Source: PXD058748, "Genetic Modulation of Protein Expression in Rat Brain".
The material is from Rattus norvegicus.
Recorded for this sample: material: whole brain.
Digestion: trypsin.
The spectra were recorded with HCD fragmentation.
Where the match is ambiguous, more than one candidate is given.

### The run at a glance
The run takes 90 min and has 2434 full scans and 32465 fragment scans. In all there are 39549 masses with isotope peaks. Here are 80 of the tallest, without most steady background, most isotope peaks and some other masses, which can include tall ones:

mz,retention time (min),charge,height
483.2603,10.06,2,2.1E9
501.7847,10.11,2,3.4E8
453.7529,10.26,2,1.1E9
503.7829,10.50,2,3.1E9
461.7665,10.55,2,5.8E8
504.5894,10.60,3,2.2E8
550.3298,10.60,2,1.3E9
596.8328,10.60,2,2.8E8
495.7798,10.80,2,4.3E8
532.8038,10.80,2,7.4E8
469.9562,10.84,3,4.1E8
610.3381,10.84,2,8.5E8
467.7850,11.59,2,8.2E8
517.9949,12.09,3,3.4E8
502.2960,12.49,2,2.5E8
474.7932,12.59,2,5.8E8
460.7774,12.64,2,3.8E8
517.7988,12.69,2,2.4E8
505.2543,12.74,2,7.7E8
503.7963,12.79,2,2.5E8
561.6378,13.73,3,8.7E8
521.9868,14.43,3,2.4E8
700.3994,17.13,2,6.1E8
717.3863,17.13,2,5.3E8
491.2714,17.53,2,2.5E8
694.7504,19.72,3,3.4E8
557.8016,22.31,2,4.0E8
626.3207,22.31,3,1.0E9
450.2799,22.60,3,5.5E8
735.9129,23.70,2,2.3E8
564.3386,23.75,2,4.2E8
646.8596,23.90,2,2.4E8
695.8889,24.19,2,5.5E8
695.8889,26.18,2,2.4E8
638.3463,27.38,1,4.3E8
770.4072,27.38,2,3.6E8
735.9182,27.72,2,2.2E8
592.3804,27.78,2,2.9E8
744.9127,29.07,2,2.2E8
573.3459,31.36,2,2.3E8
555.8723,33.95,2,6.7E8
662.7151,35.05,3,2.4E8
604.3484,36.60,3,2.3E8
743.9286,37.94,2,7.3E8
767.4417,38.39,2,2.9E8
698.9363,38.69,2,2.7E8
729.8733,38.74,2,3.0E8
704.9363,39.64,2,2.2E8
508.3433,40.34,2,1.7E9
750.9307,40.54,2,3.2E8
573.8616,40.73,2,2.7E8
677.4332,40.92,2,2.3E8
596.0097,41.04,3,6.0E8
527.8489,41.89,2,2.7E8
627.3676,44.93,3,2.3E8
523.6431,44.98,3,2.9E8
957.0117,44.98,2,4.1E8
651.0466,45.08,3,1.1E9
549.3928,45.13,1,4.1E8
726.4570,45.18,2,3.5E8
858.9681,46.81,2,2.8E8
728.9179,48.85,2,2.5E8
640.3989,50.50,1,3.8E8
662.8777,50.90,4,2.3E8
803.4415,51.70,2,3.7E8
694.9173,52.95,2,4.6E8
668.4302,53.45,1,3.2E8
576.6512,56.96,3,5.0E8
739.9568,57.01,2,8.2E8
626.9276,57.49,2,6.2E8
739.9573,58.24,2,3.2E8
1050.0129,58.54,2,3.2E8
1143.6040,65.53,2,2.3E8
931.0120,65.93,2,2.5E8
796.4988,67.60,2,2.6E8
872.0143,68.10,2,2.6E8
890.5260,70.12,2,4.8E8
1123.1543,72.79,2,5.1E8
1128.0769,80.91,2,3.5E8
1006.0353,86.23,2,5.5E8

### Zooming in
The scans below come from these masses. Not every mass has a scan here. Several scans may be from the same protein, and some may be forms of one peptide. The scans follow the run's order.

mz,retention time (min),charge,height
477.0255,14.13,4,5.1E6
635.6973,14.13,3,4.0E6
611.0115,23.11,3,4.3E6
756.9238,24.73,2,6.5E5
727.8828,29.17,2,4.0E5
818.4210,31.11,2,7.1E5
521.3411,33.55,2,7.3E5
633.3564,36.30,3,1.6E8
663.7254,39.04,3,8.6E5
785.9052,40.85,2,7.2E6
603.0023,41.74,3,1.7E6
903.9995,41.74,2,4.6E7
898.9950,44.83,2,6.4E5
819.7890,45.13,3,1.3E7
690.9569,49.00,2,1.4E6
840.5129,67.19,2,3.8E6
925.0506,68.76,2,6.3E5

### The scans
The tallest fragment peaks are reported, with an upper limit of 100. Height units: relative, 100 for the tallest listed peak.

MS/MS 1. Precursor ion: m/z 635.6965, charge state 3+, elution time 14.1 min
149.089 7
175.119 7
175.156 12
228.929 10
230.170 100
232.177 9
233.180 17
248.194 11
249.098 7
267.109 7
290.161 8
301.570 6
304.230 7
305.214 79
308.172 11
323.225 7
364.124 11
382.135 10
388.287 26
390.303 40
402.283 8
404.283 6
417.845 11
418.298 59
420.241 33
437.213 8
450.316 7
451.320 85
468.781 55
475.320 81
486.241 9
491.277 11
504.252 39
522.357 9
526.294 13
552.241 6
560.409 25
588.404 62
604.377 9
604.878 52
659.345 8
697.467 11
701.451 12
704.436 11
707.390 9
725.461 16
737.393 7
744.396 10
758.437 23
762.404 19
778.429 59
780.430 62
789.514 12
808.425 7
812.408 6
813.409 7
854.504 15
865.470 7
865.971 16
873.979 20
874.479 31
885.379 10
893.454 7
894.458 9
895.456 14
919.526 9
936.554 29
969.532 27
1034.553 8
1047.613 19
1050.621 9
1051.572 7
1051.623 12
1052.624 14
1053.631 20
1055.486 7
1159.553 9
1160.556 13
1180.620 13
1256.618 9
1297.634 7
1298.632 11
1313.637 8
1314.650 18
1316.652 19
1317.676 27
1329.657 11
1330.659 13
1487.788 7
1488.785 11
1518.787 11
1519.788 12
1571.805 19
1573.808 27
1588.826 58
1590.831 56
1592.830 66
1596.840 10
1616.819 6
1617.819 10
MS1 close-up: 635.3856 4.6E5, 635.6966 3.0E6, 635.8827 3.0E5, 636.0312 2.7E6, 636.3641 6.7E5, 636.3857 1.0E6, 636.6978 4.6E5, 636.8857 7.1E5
Matched peaks: 451.320 (y1 +K[TMTpro]), 936.554 (y5), 468.781 (y5^2+), 1051.572 (y6 +D), 526.294 (y6^2+), 1180.620 (y7 +E), 1317.676 (y8 +H), 659.345 (y8^2+), 1487.788 (y10 +GI), 744.396 (y10^2+), 418.298 (b1 +[TMTpro]-L), 475.320 (b2 +G), 588.404 (b3 +I), 725.461 (b4 +H), 854.504 (b5 +E), 969.532 (b6 +D), 704.436 (y3-17), 919.526 (y5-17), 1034.553 (y6-17), 390.303 (a1), 560.409 (a3), 697.467 (a4), 308.172 (internal GIH), 364.124 (internal HED-18), 382.135 (internal HED), 437.213 (internal GIHE), 486.241 (internal SQNR), 305.214 (whole tag), 1488.785 (y10 isotope)
Putative peptide: [TMTpro]-LGIHEDSQNRK[TMTpro]
Reliability: almost certain
Not ruled out: none in contention
Source protein: Heat shock protein HSP 90-alpha (Hsp90aa1, P82995)

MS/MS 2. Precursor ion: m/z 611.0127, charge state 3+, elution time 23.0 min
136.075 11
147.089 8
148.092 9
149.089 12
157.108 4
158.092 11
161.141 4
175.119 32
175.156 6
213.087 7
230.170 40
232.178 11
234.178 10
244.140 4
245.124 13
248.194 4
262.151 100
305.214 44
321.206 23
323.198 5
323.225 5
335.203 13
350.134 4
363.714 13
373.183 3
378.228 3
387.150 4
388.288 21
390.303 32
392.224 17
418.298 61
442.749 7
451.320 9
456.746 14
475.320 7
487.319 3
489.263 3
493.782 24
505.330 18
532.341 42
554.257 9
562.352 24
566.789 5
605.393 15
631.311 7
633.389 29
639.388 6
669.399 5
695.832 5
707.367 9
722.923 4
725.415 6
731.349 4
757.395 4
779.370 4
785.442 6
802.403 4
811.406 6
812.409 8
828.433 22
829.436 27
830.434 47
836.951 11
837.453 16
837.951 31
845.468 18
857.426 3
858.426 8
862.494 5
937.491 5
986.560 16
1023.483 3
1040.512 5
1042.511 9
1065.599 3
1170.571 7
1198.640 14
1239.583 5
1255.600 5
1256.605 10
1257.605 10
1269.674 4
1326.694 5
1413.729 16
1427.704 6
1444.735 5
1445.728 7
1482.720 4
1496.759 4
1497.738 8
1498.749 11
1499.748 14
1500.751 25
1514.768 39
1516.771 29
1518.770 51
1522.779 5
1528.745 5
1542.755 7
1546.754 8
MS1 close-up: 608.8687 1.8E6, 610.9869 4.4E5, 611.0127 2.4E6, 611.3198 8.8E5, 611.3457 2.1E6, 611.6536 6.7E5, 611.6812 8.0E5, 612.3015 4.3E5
Matched peaks: 175.119 (y1 +R), 262.151 (y2 +S), 554.257 (y4 +YE), 986.560 (y5 +K[TMTpro]), 493.782 (y5^2+), 1198.640 (y7 +PD), 1269.674 (y8 +A), 1326.694 (y9 +G), 1413.729 (y10 +S), 707.367 (y10^2+), 418.298 (b1 +[TMTpro]-I), 505.330 (b2 +S), 562.352 (b3 +G), 633.389 (b4 +A), 845.468 (b6 +PD), 639.388 (b7^2+ +K[TMTpro]), 785.442 (b9^2+ +YE), 157.108 (y1-18), 158.092 (y1-17), 244.140 (y2-18), 245.124 (y2-17), 373.183 (y3-18), 487.319 (b2-18), 390.303 (a1), 605.393 (a4), 725.415 (internal K[TMTpro]YE), 937.491 (internal PDK[TMTpro]YE), 136.075 (immonium Y), 305.214 (whole tag)
Putative peptide: [TMTpro]-ISGAPDK[TMTpro]YESR
Reliability: almost certain
Not ruled out: none in contention
Source protein: a variant or close relative of Myelin-associated glycoprotein (Mag, P07722)

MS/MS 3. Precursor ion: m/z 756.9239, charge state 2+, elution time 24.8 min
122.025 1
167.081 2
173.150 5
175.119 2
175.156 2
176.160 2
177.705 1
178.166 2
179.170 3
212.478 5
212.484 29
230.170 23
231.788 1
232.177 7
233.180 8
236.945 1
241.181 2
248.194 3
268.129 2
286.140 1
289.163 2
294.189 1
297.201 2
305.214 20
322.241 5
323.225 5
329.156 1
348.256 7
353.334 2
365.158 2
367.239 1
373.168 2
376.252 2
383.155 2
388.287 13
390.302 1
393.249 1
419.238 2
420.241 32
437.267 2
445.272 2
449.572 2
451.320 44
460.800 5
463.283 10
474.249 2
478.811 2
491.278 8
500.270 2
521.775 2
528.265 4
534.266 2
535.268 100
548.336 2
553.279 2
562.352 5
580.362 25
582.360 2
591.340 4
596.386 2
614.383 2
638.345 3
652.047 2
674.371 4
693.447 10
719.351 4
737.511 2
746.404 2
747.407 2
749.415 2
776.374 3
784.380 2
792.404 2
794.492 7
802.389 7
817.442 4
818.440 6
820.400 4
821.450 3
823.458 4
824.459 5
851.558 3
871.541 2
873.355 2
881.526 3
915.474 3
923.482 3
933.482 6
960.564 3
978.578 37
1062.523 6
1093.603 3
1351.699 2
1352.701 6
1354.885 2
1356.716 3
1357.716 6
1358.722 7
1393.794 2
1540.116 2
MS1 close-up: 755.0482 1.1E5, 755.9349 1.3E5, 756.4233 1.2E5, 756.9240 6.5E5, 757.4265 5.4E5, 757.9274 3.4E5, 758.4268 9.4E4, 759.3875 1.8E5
Matched peaks: 451.320 (y1 +K[TMTpro]), 580.362 (y2 +E), 693.447 (y3 +I), 794.492 (y4 +T), 881.526 (y5 +S), 978.578 (y6 +P), 1093.603 (y7 +D), 420.241 (b1 +[TMTpro]-D), 535.268 (b2 +D), 719.351 (b4 +PS), 820.400 (b5 +T), 933.482 (b6 +I), 1062.523 (b7 +E), 562.352 (y2-18), 960.564 (y6-18), 802.389 (b5-18), 915.474 (b6-18), 792.404 (a5), 268.129 (internal PST-18), 286.140 (internal PST), 528.265 (internal PSTIE), 305.214 (whole tag)
Putative peptide: [TMTpro]-DDPSTIEK[TMTpro]
Reliability: almost certain
Not ruled out: none in contention
Source protein: Cell division control protein 42 homolog (Cdc42, Q8CFN2)

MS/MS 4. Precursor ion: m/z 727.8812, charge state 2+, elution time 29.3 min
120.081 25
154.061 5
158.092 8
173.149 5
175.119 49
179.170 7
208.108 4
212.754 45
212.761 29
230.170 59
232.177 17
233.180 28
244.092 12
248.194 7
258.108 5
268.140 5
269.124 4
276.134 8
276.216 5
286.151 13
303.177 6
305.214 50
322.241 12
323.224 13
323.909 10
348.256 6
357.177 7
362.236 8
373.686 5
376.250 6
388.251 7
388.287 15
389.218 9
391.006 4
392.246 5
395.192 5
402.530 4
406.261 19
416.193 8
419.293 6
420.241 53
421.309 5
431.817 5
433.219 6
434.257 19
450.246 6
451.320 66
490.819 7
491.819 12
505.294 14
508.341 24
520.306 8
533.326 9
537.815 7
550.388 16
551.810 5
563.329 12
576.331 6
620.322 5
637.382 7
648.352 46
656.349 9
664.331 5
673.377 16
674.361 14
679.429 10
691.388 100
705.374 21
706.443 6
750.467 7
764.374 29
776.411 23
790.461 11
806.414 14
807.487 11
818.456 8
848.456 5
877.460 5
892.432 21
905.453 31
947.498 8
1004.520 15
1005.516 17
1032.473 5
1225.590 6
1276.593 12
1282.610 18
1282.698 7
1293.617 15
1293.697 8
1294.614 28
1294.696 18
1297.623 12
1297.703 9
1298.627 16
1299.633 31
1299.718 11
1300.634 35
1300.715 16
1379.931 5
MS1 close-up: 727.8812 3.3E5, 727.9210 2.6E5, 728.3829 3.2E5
Matched peaks: 175.119 (y1 +R), 303.177 (y2 +Q), 450.246 (y3 +F), 563.329 (y4 +L), 691.388 (y5 +Q), 806.414 (y6 +D), 406.261 (b1 +[TMTpro]-T), 520.306 (b2 +N), 764.374 (b4 +ED), 892.432 (b5 +Q), 1005.516 (b6 +L), 158.092 (y1-17), 286.151 (y2-17), 433.219 (y3-17), 674.361 (y5-17), 1032.473 (y8-17), 357.177 (internal DQL), 389.218 (internal QLF), 120.081 (immonium F), 305.214 (whole tag)
Putative peptide: [TMTpro]-TNEDQLFQR
Reliability: almost certain
Not ruled out: none in contention
Source protein: Calcium homeostasis modulator protein 2 (Calhm2, Q5RJQ8)
Probable second peptide in the scan: [TMTpro]-EAAELEGK[TMTpro] (2+, m/z 727.92): 451.320 (y1), 505.294 (b2), 508.341 (y2), 576.331 (b3), 637.382 (y3), 705.374 (b4), 750.467 (y4), 818.456 (b5), 947.498 (b6), 1004.520 (b7)

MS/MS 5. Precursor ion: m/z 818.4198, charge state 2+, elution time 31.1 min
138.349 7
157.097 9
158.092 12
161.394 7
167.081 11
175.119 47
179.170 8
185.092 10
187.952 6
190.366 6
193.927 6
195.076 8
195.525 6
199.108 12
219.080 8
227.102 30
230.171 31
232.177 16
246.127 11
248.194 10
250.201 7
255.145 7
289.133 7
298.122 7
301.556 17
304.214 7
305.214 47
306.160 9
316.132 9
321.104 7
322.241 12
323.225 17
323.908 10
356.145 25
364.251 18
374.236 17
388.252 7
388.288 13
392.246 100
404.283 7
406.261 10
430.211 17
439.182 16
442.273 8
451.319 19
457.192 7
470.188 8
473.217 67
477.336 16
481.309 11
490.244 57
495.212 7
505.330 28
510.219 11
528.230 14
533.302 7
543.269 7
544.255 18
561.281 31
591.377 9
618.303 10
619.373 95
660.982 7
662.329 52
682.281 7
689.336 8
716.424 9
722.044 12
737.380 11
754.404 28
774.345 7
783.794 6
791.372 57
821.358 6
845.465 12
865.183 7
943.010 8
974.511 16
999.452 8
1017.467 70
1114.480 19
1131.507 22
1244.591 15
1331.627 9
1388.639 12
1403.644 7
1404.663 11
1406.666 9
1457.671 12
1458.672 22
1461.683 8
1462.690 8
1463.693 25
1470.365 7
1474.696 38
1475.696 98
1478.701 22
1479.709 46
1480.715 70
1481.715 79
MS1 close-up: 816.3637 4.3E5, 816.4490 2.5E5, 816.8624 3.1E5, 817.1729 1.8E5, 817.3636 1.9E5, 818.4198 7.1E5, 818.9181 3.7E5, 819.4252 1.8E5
Matched peaks: 175.119 (y1 +R), 306.160 (y2 +M), 490.244 (y4 +PS), 561.281 (y5 +A), 662.329 (y6 +T), 791.372 (y7 +E), 1017.467 (y9 +PE), 1131.507 (y10 +N), 1244.591 (y11 +I), 392.246 (b1 +[TMTpro]-S), 505.330 (b2 +I), 619.373 (b3 +N), 716.424 (b4 +P), 845.465 (b5 +E), 974.511 (b6 +E), 158.092 (y1-17), 289.133 (y2-17), 473.217 (y4-17), 543.269 (y5-18), 544.255 (y5-17), 774.345 (y7-17), 999.452 (y9-18), 1114.480 (y10-17), 364.251 (a1), 477.336 (a2), 591.377 (a3), 157.097 (internal PS-28), 167.081 (internal PS-18), 185.092 (internal PS), 199.108 (internal PE-28), 219.080 (internal SM), 227.102 (internal PE), 298.122 (internal PSM-18), 316.132 (internal PSM), 356.145 (internal PEE), 457.192 (internal PEET), 470.188 (internal NPEE), 528.230 (internal PEETA), 305.214 (whole tag)
Putative peptide: [TMTpro]-SINPEETAPSMR
Reliability: almost certain
Not ruled out: none in contention
Source protein: Gamma-secretase subunit APH-1 (Aph1bl2, A0A8I6A315)

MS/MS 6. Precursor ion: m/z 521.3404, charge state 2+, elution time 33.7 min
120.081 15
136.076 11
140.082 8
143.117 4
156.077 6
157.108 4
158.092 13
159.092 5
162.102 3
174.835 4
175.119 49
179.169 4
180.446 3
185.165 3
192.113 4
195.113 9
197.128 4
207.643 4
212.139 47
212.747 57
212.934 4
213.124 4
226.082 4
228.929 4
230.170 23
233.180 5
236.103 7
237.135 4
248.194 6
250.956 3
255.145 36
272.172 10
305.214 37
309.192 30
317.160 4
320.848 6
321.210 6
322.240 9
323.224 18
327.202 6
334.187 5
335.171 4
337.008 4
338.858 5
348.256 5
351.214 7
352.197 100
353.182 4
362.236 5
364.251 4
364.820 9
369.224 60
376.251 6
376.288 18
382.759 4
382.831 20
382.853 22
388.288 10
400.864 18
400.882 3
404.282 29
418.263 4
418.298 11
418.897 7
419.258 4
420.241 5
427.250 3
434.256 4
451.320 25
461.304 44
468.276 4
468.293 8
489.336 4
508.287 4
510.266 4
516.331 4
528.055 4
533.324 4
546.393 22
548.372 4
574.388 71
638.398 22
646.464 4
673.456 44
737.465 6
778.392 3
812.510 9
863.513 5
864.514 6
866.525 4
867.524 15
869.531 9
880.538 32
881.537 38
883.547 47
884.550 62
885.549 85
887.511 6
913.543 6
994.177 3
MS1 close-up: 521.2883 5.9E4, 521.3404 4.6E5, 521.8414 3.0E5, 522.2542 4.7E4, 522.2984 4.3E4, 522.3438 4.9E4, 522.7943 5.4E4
Matched peaks: 175.119 (y1 +R), 272.172 (y2 +P), 369.224 (y3 +P), 468.293 (y4 +V), 638.398 (y6 +GI), 404.282 (b1 +[TMTpro]-V), 461.304 (b2 +G), 574.388 (b3 +I), 673.456 (b4 +V), 157.108 (y1-18), 158.092 (y1-17), 255.145 (y2-17), 351.214 (y3-18), 352.197 (y3-17), 376.288 (a1), 546.393 (a3), 305.214 (whole tag)
Putative peptide: [TMTpro]-VGIVPPR
Reliability: almost certain
Not ruled out: none in contention
Source protein: Pleckstrin homology domain containing A6 (Plekha6, A0A8I6AI30)

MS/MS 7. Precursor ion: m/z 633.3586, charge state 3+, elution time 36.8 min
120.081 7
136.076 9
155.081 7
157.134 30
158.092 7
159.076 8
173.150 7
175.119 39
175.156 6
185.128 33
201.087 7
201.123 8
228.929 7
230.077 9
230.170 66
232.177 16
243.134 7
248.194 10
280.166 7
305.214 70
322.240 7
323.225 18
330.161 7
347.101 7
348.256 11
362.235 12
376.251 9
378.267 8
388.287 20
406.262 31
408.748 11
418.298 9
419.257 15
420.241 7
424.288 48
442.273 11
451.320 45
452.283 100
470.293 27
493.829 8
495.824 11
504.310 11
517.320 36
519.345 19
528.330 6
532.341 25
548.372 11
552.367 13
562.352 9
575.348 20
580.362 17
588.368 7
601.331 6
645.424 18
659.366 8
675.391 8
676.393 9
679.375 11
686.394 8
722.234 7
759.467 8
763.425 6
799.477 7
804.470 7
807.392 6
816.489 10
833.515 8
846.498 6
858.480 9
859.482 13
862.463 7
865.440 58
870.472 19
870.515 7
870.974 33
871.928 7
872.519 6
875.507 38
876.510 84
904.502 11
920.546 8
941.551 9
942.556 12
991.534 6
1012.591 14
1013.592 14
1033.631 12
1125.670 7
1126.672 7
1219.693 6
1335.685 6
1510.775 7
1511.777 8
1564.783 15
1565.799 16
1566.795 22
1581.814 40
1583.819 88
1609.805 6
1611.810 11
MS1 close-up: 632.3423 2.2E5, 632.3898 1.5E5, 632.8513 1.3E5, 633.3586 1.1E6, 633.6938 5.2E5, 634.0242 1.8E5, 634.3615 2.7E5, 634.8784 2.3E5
Matched peaks: 451.320 (y1 +K[TMTpro]), 580.362 (y2 +E), 833.515 (y4 +PR), 920.546 (y5 +S), 1033.631 (y6 +L), 517.320 (y6^2+), 1219.693 (y8 +AD), 406.262 (b1 +[TMTpro]-T), 519.345 (b2 +L), 679.375 (b3 +C[Carbamidomethyl]), 865.440 (b5 +AD), 562.352 (y2-18), 816.489 (y4-17), 408.748 (y4-17^2+), 378.267 (a1), 305.214 (whole tag)
Putative peptide: [TMTpro]-TLC[Carbamidomethyl]ADLSPREK[TMTpro]
Reliability: highly likely
Not ruled out: none in contention
Source protein: Xaa-Pro aminopeptidase 1 (Xpnpep1, O54975)

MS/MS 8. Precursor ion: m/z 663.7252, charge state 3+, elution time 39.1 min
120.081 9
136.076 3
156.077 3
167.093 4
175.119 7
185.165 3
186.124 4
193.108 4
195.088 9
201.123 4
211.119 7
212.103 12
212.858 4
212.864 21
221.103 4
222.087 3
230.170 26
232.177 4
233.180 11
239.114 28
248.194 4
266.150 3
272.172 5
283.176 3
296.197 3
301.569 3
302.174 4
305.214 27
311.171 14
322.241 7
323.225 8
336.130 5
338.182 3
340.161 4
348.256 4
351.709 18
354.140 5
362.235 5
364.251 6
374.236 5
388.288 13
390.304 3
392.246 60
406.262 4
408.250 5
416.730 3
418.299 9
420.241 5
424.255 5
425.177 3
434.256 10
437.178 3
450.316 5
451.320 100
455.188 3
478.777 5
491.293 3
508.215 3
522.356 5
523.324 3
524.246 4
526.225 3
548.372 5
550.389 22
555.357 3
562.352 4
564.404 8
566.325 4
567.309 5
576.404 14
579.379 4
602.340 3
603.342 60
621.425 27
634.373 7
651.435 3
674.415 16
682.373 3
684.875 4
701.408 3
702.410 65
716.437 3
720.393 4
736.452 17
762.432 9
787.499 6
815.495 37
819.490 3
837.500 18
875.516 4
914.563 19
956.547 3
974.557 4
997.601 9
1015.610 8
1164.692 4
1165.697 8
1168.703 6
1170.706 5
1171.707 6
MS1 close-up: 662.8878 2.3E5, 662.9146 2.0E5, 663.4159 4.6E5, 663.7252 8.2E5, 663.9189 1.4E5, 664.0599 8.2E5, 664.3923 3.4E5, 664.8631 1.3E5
Matched peaks: 451.320 (y1 +K[TMTpro]), 550.389 (y2 +V), 621.425 (y3 +A), 736.452 (y4 +D), 837.500 (y5 +T), 974.557 (y6 +H), 392.246 (b1 +[TMTpro]-S), 603.342 (b3 +PN), 702.410 (b4 +V), 815.495 (b5 +L), 914.563 (b6 +V), 1015.610 (b7 +T), 684.875 (b10^2+ +HTD), 720.393 (b11^2+ +A), 819.490 (y5-18), 956.547 (y6-18), 478.777 (y6-18^2+), 997.601 (b7-18), 364.251 (a1), 674.415 (a4), 787.499 (a5), 201.123 (internal VT), 211.119 (internal TH-28), 212.103 (internal PN), 221.103 (internal TH-18), 239.114 (internal TH), 311.171 (internal PNV), 336.130 (internal HTD-18), 338.182 (internal VTH), 340.161 (internal THT), 354.140 (internal HTD), 424.255 (internal PNVL), 425.177 (internal HTDA), 455.188 (internal THTD), 523.324 (internal PNVLV), 305.214 (whole tag)
Putative peptide: [TMTpro]-SPNVLVTHTDAVK[TMTpro]
Reliability: almost certain
Not ruled out: none in contention
Source protein: Mitogen-activated protein kinase kinase kinase 13 (Map3k13, F7FMK8)

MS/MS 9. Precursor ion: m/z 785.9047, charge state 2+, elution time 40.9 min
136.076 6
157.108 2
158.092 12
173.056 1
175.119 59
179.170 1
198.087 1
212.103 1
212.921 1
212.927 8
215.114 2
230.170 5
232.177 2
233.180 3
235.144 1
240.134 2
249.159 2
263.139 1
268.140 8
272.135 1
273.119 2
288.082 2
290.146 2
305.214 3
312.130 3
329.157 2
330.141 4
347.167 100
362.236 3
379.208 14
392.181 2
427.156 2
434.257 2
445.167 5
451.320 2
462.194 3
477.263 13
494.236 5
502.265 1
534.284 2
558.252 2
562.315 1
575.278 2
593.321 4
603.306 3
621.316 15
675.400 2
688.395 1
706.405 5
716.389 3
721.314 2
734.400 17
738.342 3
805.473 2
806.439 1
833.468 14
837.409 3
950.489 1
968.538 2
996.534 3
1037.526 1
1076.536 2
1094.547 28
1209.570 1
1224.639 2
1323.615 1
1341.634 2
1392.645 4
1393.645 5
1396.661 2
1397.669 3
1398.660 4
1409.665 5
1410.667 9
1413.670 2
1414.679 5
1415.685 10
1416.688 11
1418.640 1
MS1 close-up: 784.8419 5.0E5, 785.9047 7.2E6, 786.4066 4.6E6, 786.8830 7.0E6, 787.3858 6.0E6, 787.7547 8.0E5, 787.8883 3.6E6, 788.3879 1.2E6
Matched peaks: 175.119 (y1 +R), 290.146 (y2 +D), 347.167 (y3 +G), 462.194 (y4 +D), 575.278 (y5 +L), 738.342 (y6 +Y), 837.409 (y7 +V), 950.489 (y8 +I), 1037.526 (y9 +S), 1094.547 (y10 +G), 1209.570 (y11 +D), 362.236 (b1 +[TMTpro]-G), 477.263 (b2 +D), 534.284 (b3 +G), 621.316 (b4 +S), 734.400 (b5 +I), 833.468 (b6 +V), 996.534 (b7 +Y), 1224.639 (b9 +LD), 157.108 (y1-18), 158.092 (y1-17), 272.135 (y2-18), 273.119 (y2-17), 329.157 (y3-18), 330.141 (y3-17), 445.167 (y4-17), 558.252 (y5-17), 721.314 (y6-17), 1076.536 (y10-18), 603.306 (b4-18), 716.389 (b5-18), 593.321 (a4), 706.405 (a5), 805.473 (a6), 968.538 (a7), 173.056 (internal DG), 235.144 (internal VY-28), 263.139 (internal VY), 288.082 (internal DGD), 392.181 (internal YLD), 136.076 (immonium Y), 305.214 (whole tag)
Putative peptide: [TMTpro]-GDGSIVYLDGDR
Reliability: almost certain
Not ruled out: none in contention
Source protein: Deubiquitinating protein VCPIP1 (Vcpip1, Q8CF97)

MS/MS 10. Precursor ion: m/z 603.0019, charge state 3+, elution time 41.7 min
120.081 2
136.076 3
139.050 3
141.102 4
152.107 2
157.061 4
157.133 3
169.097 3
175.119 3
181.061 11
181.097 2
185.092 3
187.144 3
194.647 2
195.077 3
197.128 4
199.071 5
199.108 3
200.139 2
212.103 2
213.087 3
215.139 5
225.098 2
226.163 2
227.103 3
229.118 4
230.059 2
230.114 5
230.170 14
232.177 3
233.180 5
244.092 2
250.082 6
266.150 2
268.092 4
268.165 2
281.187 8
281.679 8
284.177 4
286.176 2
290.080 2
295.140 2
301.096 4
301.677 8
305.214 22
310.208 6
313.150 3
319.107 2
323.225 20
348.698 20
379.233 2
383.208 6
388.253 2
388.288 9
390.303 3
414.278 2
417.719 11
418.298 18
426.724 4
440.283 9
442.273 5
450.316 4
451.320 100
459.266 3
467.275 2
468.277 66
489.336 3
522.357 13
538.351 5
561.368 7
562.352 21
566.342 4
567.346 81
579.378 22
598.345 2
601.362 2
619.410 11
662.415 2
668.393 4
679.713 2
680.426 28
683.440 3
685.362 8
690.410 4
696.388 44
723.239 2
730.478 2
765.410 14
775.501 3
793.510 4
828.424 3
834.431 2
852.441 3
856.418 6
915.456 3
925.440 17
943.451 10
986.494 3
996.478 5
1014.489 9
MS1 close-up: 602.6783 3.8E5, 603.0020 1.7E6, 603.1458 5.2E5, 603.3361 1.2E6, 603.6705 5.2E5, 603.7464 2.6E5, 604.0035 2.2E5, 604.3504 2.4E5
Matched peaks: 451.320 (y1 +K[TMTpro]), 226.163 (y1^2+), 579.378 (y2 +Q), 680.426 (y3 +T), 793.510 (y4 +L), 468.277 (b1 +[TMTpro]-Y), 567.346 (b2 +V), 696.388 (b3 +E), 856.418 (b4 +C[Carbamidomethyl]), 943.451 (b5 +S), 1014.489 (b6 +A), 561.368 (y2-18), 562.352 (y2-17), 281.679 (y2-17^2+), 662.415 (y3-18), 775.501 (y4-18), 388.253 (y4-18^2+), 925.440 (b5-18), 996.478 (b6-18), 440.283 (a1), 668.393 (a3), 828.424 (a4), 915.456 (a5), 986.494 (a6), 187.144 (internal LT-28), 197.128 (internal LT-18), 212.103 (internal TQ-18), 215.139 (internal LT), 229.118 (internal VE), 230.114 (internal TQ), 268.165 (internal ALT-18), 286.176 (internal ALT), 290.080 (internal EC[Carbamidomethyl]), 301.096 (internal C[Carbamidomethyl]SA-18), 319.107 (internal C[Carbamidomethyl]SA), 136.076 (immonium Y), 305.214 (whole tag)
Putative peptide: [TMTpro]-YVEC[Carbamidomethyl]SALTQK[TMTpro]
Reliability: almost certain
Not ruled out: none in contention
Source protein: Cell division control protein 42 homolog (Cdc42, Q8CFN2) (or a close relative)

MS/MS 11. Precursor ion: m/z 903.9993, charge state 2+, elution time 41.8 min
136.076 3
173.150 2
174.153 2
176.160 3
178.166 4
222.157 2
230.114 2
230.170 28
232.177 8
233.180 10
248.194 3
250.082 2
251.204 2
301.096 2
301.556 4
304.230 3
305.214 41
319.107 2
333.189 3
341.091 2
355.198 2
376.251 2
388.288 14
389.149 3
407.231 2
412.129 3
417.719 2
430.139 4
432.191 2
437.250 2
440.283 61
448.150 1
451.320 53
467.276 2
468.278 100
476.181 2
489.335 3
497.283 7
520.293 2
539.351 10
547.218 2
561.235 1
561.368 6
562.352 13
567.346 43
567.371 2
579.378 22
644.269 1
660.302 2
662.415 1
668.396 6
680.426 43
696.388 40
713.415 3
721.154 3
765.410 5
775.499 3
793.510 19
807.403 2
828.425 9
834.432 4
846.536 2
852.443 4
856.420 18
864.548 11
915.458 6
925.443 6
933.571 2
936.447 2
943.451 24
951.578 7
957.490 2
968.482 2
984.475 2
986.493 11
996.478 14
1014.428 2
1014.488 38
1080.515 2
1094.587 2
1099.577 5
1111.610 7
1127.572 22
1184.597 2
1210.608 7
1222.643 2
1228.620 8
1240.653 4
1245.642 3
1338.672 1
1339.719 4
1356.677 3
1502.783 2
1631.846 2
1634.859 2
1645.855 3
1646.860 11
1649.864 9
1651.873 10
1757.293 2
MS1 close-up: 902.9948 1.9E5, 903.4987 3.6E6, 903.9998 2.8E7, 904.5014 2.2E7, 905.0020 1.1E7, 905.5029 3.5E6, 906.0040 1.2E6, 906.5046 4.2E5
The same neutral mass as scan 10, at another charge and at about the same time. Shared peaks include that scan's b3, b4, b5, b6, y1, y2, y3 and y4.
Matched peaks: 451.320 (y1 +K[TMTpro]), 579.378 (y2 +Q), 680.426 (y3 +T), 793.510 (y4 +L), 864.548 (y5 +A), 951.578 (y6 +S), 1111.610 (y7 +C[Carbamidomethyl]), 1240.653 (y8 +E), 1339.719 (y9 +V), 468.278 (b1 +[TMTpro]-Y), 567.346 (b2 +V), 696.388 (b3 +E), 856.420 (b4 +C[Carbamidomethyl]), 943.451 (b5 +S), 1014.488 (b6 +A), 1127.572 (b7 +L), 1228.620 (b8 +T), 1356.677 (b9 +Q), 561.368 (y2-18), 562.352 (y2-17), 662.415 (y3-18), 775.499 (y4-18), 846.536 (y5-18), 933.571 (y6-18), 1094.587 (y7-17), 1222.643 (y8-18), 925.443 (b5-18), 996.478 (b6-18), 1210.608 (b8-18), 1338.672 (b9-18), 440.283 (a1), 539.351 (a2), 668.396 (a3), 828.425 (a4), 915.458 (a5), 986.493 (a6), 1099.577 (a7), 230.114 (internal TQ), 301.096 (internal C[Carbamidomethyl]SA-18), 319.107 (internal C[Carbamidomethyl]SA), 389.149 (internal VEC[Carbamidomethyl]), 432.191 (internal C[Carbamidomethyl]SAL), 448.150 (internal EC[Carbamidomethyl]SA), 476.181 (internal VEC[Carbamidomethyl]S), 136.076 (immonium Y), 305.214 (whole tag)
Putative peptide: [TMTpro]-YVEC[Carbamidomethyl]SALTQK[TMTpro]
Reliability: almost certain
Not ruled out: none in contention
Source protein: Cell division control protein 42 homolog (Cdc42, Q8CFN2) (or a close relative)

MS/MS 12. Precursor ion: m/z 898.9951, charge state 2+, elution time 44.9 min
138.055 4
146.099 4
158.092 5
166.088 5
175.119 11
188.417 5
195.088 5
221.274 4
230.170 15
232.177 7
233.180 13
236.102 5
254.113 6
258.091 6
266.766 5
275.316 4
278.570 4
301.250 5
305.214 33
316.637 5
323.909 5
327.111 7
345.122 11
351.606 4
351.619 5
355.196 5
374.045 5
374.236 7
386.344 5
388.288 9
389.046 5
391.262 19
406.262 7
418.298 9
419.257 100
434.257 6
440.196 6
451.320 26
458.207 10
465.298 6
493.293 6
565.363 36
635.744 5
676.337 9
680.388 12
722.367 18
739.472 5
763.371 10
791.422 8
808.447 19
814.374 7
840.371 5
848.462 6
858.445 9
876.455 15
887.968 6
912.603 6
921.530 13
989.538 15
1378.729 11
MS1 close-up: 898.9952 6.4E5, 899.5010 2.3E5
Matched peaks: 451.320 (y1 +K[TMTpro]), 565.363 (y2 +N), 680.388 (y3 +D), 808.447 (y4 +Q), 921.530 (y5 +I), 1378.729 (y9), 419.257 (b1 +[TMTpro]-N), 676.337 (b3 +PC[Carbamidomethyl]), 763.371 (b4 +S), 876.455 (b5 +L), 989.538 (b6 +I), 791.422 (y4-17), 858.445 (b5-18), 391.262 (a1), 848.462 (a5), 258.091 (internal PC[Carbamidomethyl]), 327.111 (internal PC[Carbamidomethyl]S-18), 345.122 (internal PC[Carbamidomethyl]S), 458.207 (internal PC[Carbamidomethyl]SL), 305.214 (whole tag)
Putative peptide: [TMTpro]-NPC[Carbamidomethyl]SLIQDNK[TMTpro]
Reliability: almost certain
Not ruled out: none in contention
Source protein: Potassium channel tetramerisation domain containing 12b (Kctd12b, A0A8I6A7D3)

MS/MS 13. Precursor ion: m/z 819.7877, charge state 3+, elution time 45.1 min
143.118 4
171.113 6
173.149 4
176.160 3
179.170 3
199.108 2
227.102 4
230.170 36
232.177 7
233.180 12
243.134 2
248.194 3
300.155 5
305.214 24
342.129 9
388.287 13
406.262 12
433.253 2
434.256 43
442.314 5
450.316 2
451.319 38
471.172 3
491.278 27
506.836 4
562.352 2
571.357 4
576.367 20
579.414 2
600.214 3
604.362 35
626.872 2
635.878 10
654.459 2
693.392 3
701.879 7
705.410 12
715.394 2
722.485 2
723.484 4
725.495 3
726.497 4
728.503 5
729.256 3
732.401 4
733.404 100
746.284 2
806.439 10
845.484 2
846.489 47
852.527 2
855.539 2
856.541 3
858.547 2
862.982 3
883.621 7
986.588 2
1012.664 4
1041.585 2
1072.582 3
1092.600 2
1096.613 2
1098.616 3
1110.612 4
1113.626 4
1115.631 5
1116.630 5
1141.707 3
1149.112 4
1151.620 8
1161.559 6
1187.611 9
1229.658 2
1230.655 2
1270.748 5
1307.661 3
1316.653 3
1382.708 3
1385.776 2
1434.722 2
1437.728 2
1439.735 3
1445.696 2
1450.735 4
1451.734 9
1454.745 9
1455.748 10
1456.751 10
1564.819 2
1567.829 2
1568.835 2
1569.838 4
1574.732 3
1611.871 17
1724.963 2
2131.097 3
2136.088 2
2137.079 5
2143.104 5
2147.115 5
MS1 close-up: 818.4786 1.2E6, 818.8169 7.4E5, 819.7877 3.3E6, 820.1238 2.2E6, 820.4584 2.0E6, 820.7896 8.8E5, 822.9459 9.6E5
Matched peaks: 451.319 (y1 +K[TMTpro]), 883.621 (y2 +K[TMTpro]), 442.314 (y2^2+), 1012.664 (y3 +E), 506.836 (y3^2+), 1141.707 (y4 +E), 571.357 (y4^2+), 1270.748 (y5 +E), 635.878 (y5^2+), 1385.776 (y6 +D), 693.392 (y6^2+), 1611.871 (y8 +PE), 806.439 (y8^2+), 1724.963 (y9 +L), 862.982 (y9^2+), 434.256 (b1 +[TMTpro]-E), 491.278 (b2 +G), 604.362 (b3 +L), 733.404 (b4 +E), 846.489 (b5 +L), 1072.582 (b7 +PE), 1187.611 (b8 +D), 1316.653 (b9 +E), 1445.696 (b10 +E), 1574.732 (b11 +E), 562.352 (y4-18^2+), 626.872 (y5-18^2+), 715.394 (b4-18), 406.262 (a1), 576.367 (a3), 705.410 (a4), 143.118 (internal GL-28), 171.113 (internal GL), 199.108 (internal PE-28), 227.102 (internal PE), 243.134 (internal LE), 300.155 (internal GLE), 342.129 (internal PED), 471.172 (internal PEDE), 600.214 (internal PEDEE), 729.256 (internal PEDEEE), 305.214 (whole tag)
Putative peptide: [TMTpro]-EGLELPEDEEEK[TMTpro]K[TMTpro]
Reliability: almost certain
Not ruled out: none in contention
Source protein: Heat shock protein HSP 90-alpha (Hsp90aa1, P82995) (or a close relative)

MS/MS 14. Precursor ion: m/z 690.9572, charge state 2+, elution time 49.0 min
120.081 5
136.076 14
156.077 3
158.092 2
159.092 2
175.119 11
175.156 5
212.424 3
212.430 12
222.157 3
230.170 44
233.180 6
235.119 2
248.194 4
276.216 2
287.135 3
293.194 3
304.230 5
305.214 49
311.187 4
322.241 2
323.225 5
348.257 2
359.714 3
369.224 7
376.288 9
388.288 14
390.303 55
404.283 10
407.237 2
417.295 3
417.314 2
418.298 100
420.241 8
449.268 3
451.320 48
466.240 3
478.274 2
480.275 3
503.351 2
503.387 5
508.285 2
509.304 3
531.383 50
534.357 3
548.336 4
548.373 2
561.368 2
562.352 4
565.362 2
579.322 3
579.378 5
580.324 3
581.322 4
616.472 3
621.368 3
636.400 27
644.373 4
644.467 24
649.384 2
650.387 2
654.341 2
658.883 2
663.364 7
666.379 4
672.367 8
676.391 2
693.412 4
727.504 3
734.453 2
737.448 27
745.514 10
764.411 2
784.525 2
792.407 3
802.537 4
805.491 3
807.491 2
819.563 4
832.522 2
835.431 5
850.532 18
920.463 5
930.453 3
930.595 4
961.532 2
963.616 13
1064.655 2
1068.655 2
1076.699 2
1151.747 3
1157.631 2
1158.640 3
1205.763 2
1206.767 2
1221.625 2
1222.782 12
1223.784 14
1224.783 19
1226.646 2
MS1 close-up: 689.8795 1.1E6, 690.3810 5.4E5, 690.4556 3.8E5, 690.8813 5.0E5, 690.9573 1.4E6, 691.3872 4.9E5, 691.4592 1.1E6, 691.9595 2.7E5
Matched peaks: 451.320 (y1 +K[TMTpro]), 579.378 (y2 +Q), 636.400 (y3 +G), 737.448 (y4 +T), 369.224 (y4^2+), 850.532 (y5 +L), 963.616 (y6 +I), 418.298 (b1 +[TMTpro]-I), 531.383 (b2 +I), 644.467 (b3 +L), 745.514 (b4 +T), 802.537 (b5 +G), 930.595 (b6 +Q), 561.368 (y2-18), 562.352 (y2-17), 832.522 (y5-18), 727.504 (b4-18), 784.525 (b5-18), 390.303 (a1), 503.387 (a2), 616.472 (a3), 287.135 (internal TGQ), 305.214 (whole tag)
Putative peptide: [TMTpro]-IILTGQK[TMTpro]
Reliability: highly likely
Not ruled out: [TMTpro]-ILLTGQK[TMTpro] (less likely)
The I/L forms fit the peaks equally well.
Source protein: Deubiquitinating protein VCPIP1 (Vcpip1, Q8CF97)

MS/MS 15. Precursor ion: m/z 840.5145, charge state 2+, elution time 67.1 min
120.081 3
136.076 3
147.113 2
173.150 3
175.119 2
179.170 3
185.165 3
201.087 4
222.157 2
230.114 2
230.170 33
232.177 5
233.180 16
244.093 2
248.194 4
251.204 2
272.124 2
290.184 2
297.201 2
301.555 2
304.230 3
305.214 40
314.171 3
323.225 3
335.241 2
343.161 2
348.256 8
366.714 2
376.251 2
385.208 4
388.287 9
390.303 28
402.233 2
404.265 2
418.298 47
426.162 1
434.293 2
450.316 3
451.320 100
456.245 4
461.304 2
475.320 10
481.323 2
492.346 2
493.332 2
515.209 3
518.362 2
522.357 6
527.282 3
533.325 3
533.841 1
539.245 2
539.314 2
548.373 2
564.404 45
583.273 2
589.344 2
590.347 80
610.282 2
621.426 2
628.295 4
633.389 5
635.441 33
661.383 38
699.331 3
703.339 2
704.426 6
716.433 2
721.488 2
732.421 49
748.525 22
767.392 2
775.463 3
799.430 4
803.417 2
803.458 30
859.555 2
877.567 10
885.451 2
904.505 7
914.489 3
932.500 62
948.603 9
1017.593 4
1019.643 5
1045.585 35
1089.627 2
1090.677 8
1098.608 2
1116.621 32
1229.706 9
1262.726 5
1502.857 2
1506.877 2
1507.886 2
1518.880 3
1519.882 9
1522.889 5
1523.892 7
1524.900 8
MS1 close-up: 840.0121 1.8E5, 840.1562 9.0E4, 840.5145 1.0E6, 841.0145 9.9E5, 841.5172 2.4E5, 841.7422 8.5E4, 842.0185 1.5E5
Matched peaks: 451.320 (y1 +K[TMTpro]), 564.404 (y2 +I), 635.441 (y3 +A), 748.525 (y4 +L), 877.567 (y5 +E), 948.603 (y6 +A), 1019.643 (y7 +A), 1090.677 (y8 +A), 1262.726 (y10 +GD), 418.298 (b1 +[TMTpro]-L), 475.320 (b2 +G), 590.347 (b3 +D), 661.383 (b4 +A), 732.421 (b5 +A), 803.458 (b6 +A), 932.500 (b7 +E), 1045.585 (b8 +L), 1116.621 (b9 +A), 1229.706 (b10 +I), 434.293 (y1-17), 859.555 (y5-18), 914.489 (b7-18), 1098.608 (b9-18), 390.303 (a1), 633.389 (a4), 704.426 (a5), 775.463 (a6), 904.505 (a7), 1017.593 (a8), 201.087 (internal AE), 244.093 (internal GDA), 272.124 (internal AAE), 314.171 (internal AEL), 343.161 (internal AAAE), 385.208 (internal AAEL), 305.214 (whole tag)
Putative peptide: [TMTpro]-LGDAAAELAIK[TMTpro]
Reliability: almost certain
Not ruled out: none in contention
Source protein: Myosin phosphatase Rho interacting protein (Mprip, A0A8I6A006)

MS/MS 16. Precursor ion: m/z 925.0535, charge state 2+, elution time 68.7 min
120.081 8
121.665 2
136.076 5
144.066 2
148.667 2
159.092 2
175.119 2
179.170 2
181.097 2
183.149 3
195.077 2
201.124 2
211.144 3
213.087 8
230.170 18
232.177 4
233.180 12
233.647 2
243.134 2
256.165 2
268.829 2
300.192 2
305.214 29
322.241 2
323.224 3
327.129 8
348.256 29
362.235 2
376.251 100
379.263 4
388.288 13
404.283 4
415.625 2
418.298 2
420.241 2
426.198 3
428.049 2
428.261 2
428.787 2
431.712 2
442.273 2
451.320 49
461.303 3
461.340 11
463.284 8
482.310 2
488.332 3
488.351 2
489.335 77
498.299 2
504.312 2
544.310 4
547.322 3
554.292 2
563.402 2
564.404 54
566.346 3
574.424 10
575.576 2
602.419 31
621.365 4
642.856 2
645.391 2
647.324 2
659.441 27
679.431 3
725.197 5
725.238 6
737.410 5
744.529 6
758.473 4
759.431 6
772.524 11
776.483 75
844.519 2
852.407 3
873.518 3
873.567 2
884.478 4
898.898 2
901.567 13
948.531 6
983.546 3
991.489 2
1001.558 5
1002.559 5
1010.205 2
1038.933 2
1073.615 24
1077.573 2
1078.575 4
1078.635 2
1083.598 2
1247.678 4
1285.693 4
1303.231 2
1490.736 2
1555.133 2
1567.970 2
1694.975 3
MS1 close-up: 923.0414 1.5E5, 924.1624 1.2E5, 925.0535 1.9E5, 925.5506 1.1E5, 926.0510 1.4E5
Matched peaks: 451.320 (y1 +K[TMTpro]), 564.404 (y2 +L), 679.431 (y3 +D), 776.483 (y4 +P), 948.531 (y6 +GD), 1077.573 (y7 +E), 1247.678 (y9 +GL), 376.251 (b1 +[TMTpro]-A), 489.335 (b2 +L), 602.419 (b3 +I), 659.441 (b4 +G), 772.524 (b5 +L), 901.567 (b6 +E), 1073.615 (b8 +GD), 1285.693 (b10 +PD), 758.473 (y4-18), 348.256 (a1), 461.340 (a2), 574.424 (a3), 744.529 (a5), 873.567 (a6), 213.087 (internal DP), 243.134 (internal LE), 305.214 (whole tag)
Putative peptide: [TMTpro]-ALIGLEGDPDLK[TMTpro]
Reliability: almost certain
Not ruled out: none in contention
Source protein: General transcription factor 3C polypeptide 1 (Gtf3c1, Q63505)

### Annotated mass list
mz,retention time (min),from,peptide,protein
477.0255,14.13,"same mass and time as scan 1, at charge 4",[TMTpro]-LGIHEDSQNRK[TMTpro],Hsp90aa1
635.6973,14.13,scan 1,[TMTpro]-LGIHEDSQNRK[TMTpro],Hsp90aa1
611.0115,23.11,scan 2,[TMTpro]-ISGAPDK[TMTpro]YESR,a variant or close relative of Mag
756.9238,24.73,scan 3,[TMTpro]-DDPSTIEK[TMTpro],Cdc42
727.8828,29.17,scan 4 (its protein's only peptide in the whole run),[TMTpro]-TNEDQLFQR,Calhm2 (rests on one peptide)
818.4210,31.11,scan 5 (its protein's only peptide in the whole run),[TMTpro]-SINPEETAPSMR,Aph1bl2 (rests on one peptide)
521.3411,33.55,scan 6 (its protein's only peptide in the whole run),[TMTpro]-VGIVPPR,Plekha6 (rests on one peptide)
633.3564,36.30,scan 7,[TMTpro]-TLC[Carbamidomethyl]ADLSPREK[TMTpro],Xpnpep1
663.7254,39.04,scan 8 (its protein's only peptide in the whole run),[TMTpro]-SPNVLVTHTDAVK[TMTpro],Map3k13 (rests on one peptide)
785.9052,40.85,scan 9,[TMTpro]-GDGSIVYLDGDR,Vcpip1
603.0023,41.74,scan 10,[TMTpro]-YVEC[Carbamidomethyl]SALTQK[TMTpro],Cdc42 (or a close relative)
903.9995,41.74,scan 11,[TMTpro]-YVEC[Carbamidomethyl]SALTQK[TMTpro],Cdc42 (or a close relative)
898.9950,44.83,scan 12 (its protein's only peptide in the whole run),[TMTpro]-NPC[Carbamidomethyl]SLIQDNK[TMTpro],Kctd12b (rests on one peptide)
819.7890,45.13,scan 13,[TMTpro]-EGLELPEDEEEK[TMTpro]K[TMTpro],Hsp90aa1 (or a close relative)
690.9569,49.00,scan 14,[TMTpro]-IILTGQK[TMTpro],Vcpip1
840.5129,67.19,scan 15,[TMTpro]-LGDAAAELAIK[TMTpro],Mprip
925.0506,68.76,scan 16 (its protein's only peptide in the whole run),[TMTpro]-ALIGLEGDPDLK[TMTpro],Gtf3c1 (rests on one peptide)

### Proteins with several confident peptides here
- Scans 1 and 13: 2 peptides of Heat shock protein HSP 90-alpha (Hsp90aa1, P82995). These scans cover residues 448-458 and 548-560 of its 733 residues. 1 of the peptides could also come from a close relative.
- Scans 3, 10 and 11: 2 peptides of Cell division control protein 42 homolog (Cdc42, Q8CFN2). These scans cover residues 121-128 and 154-163 of its 191 residues. 1 of the peptides could also come from a close relative.
- Scans 9 and 14: 2 peptides of Deubiquitinating protein VCPIP1 (Vcpip1, Q8CF97). These scans cover residues 550-561 and 691-697 of its 1221 residues.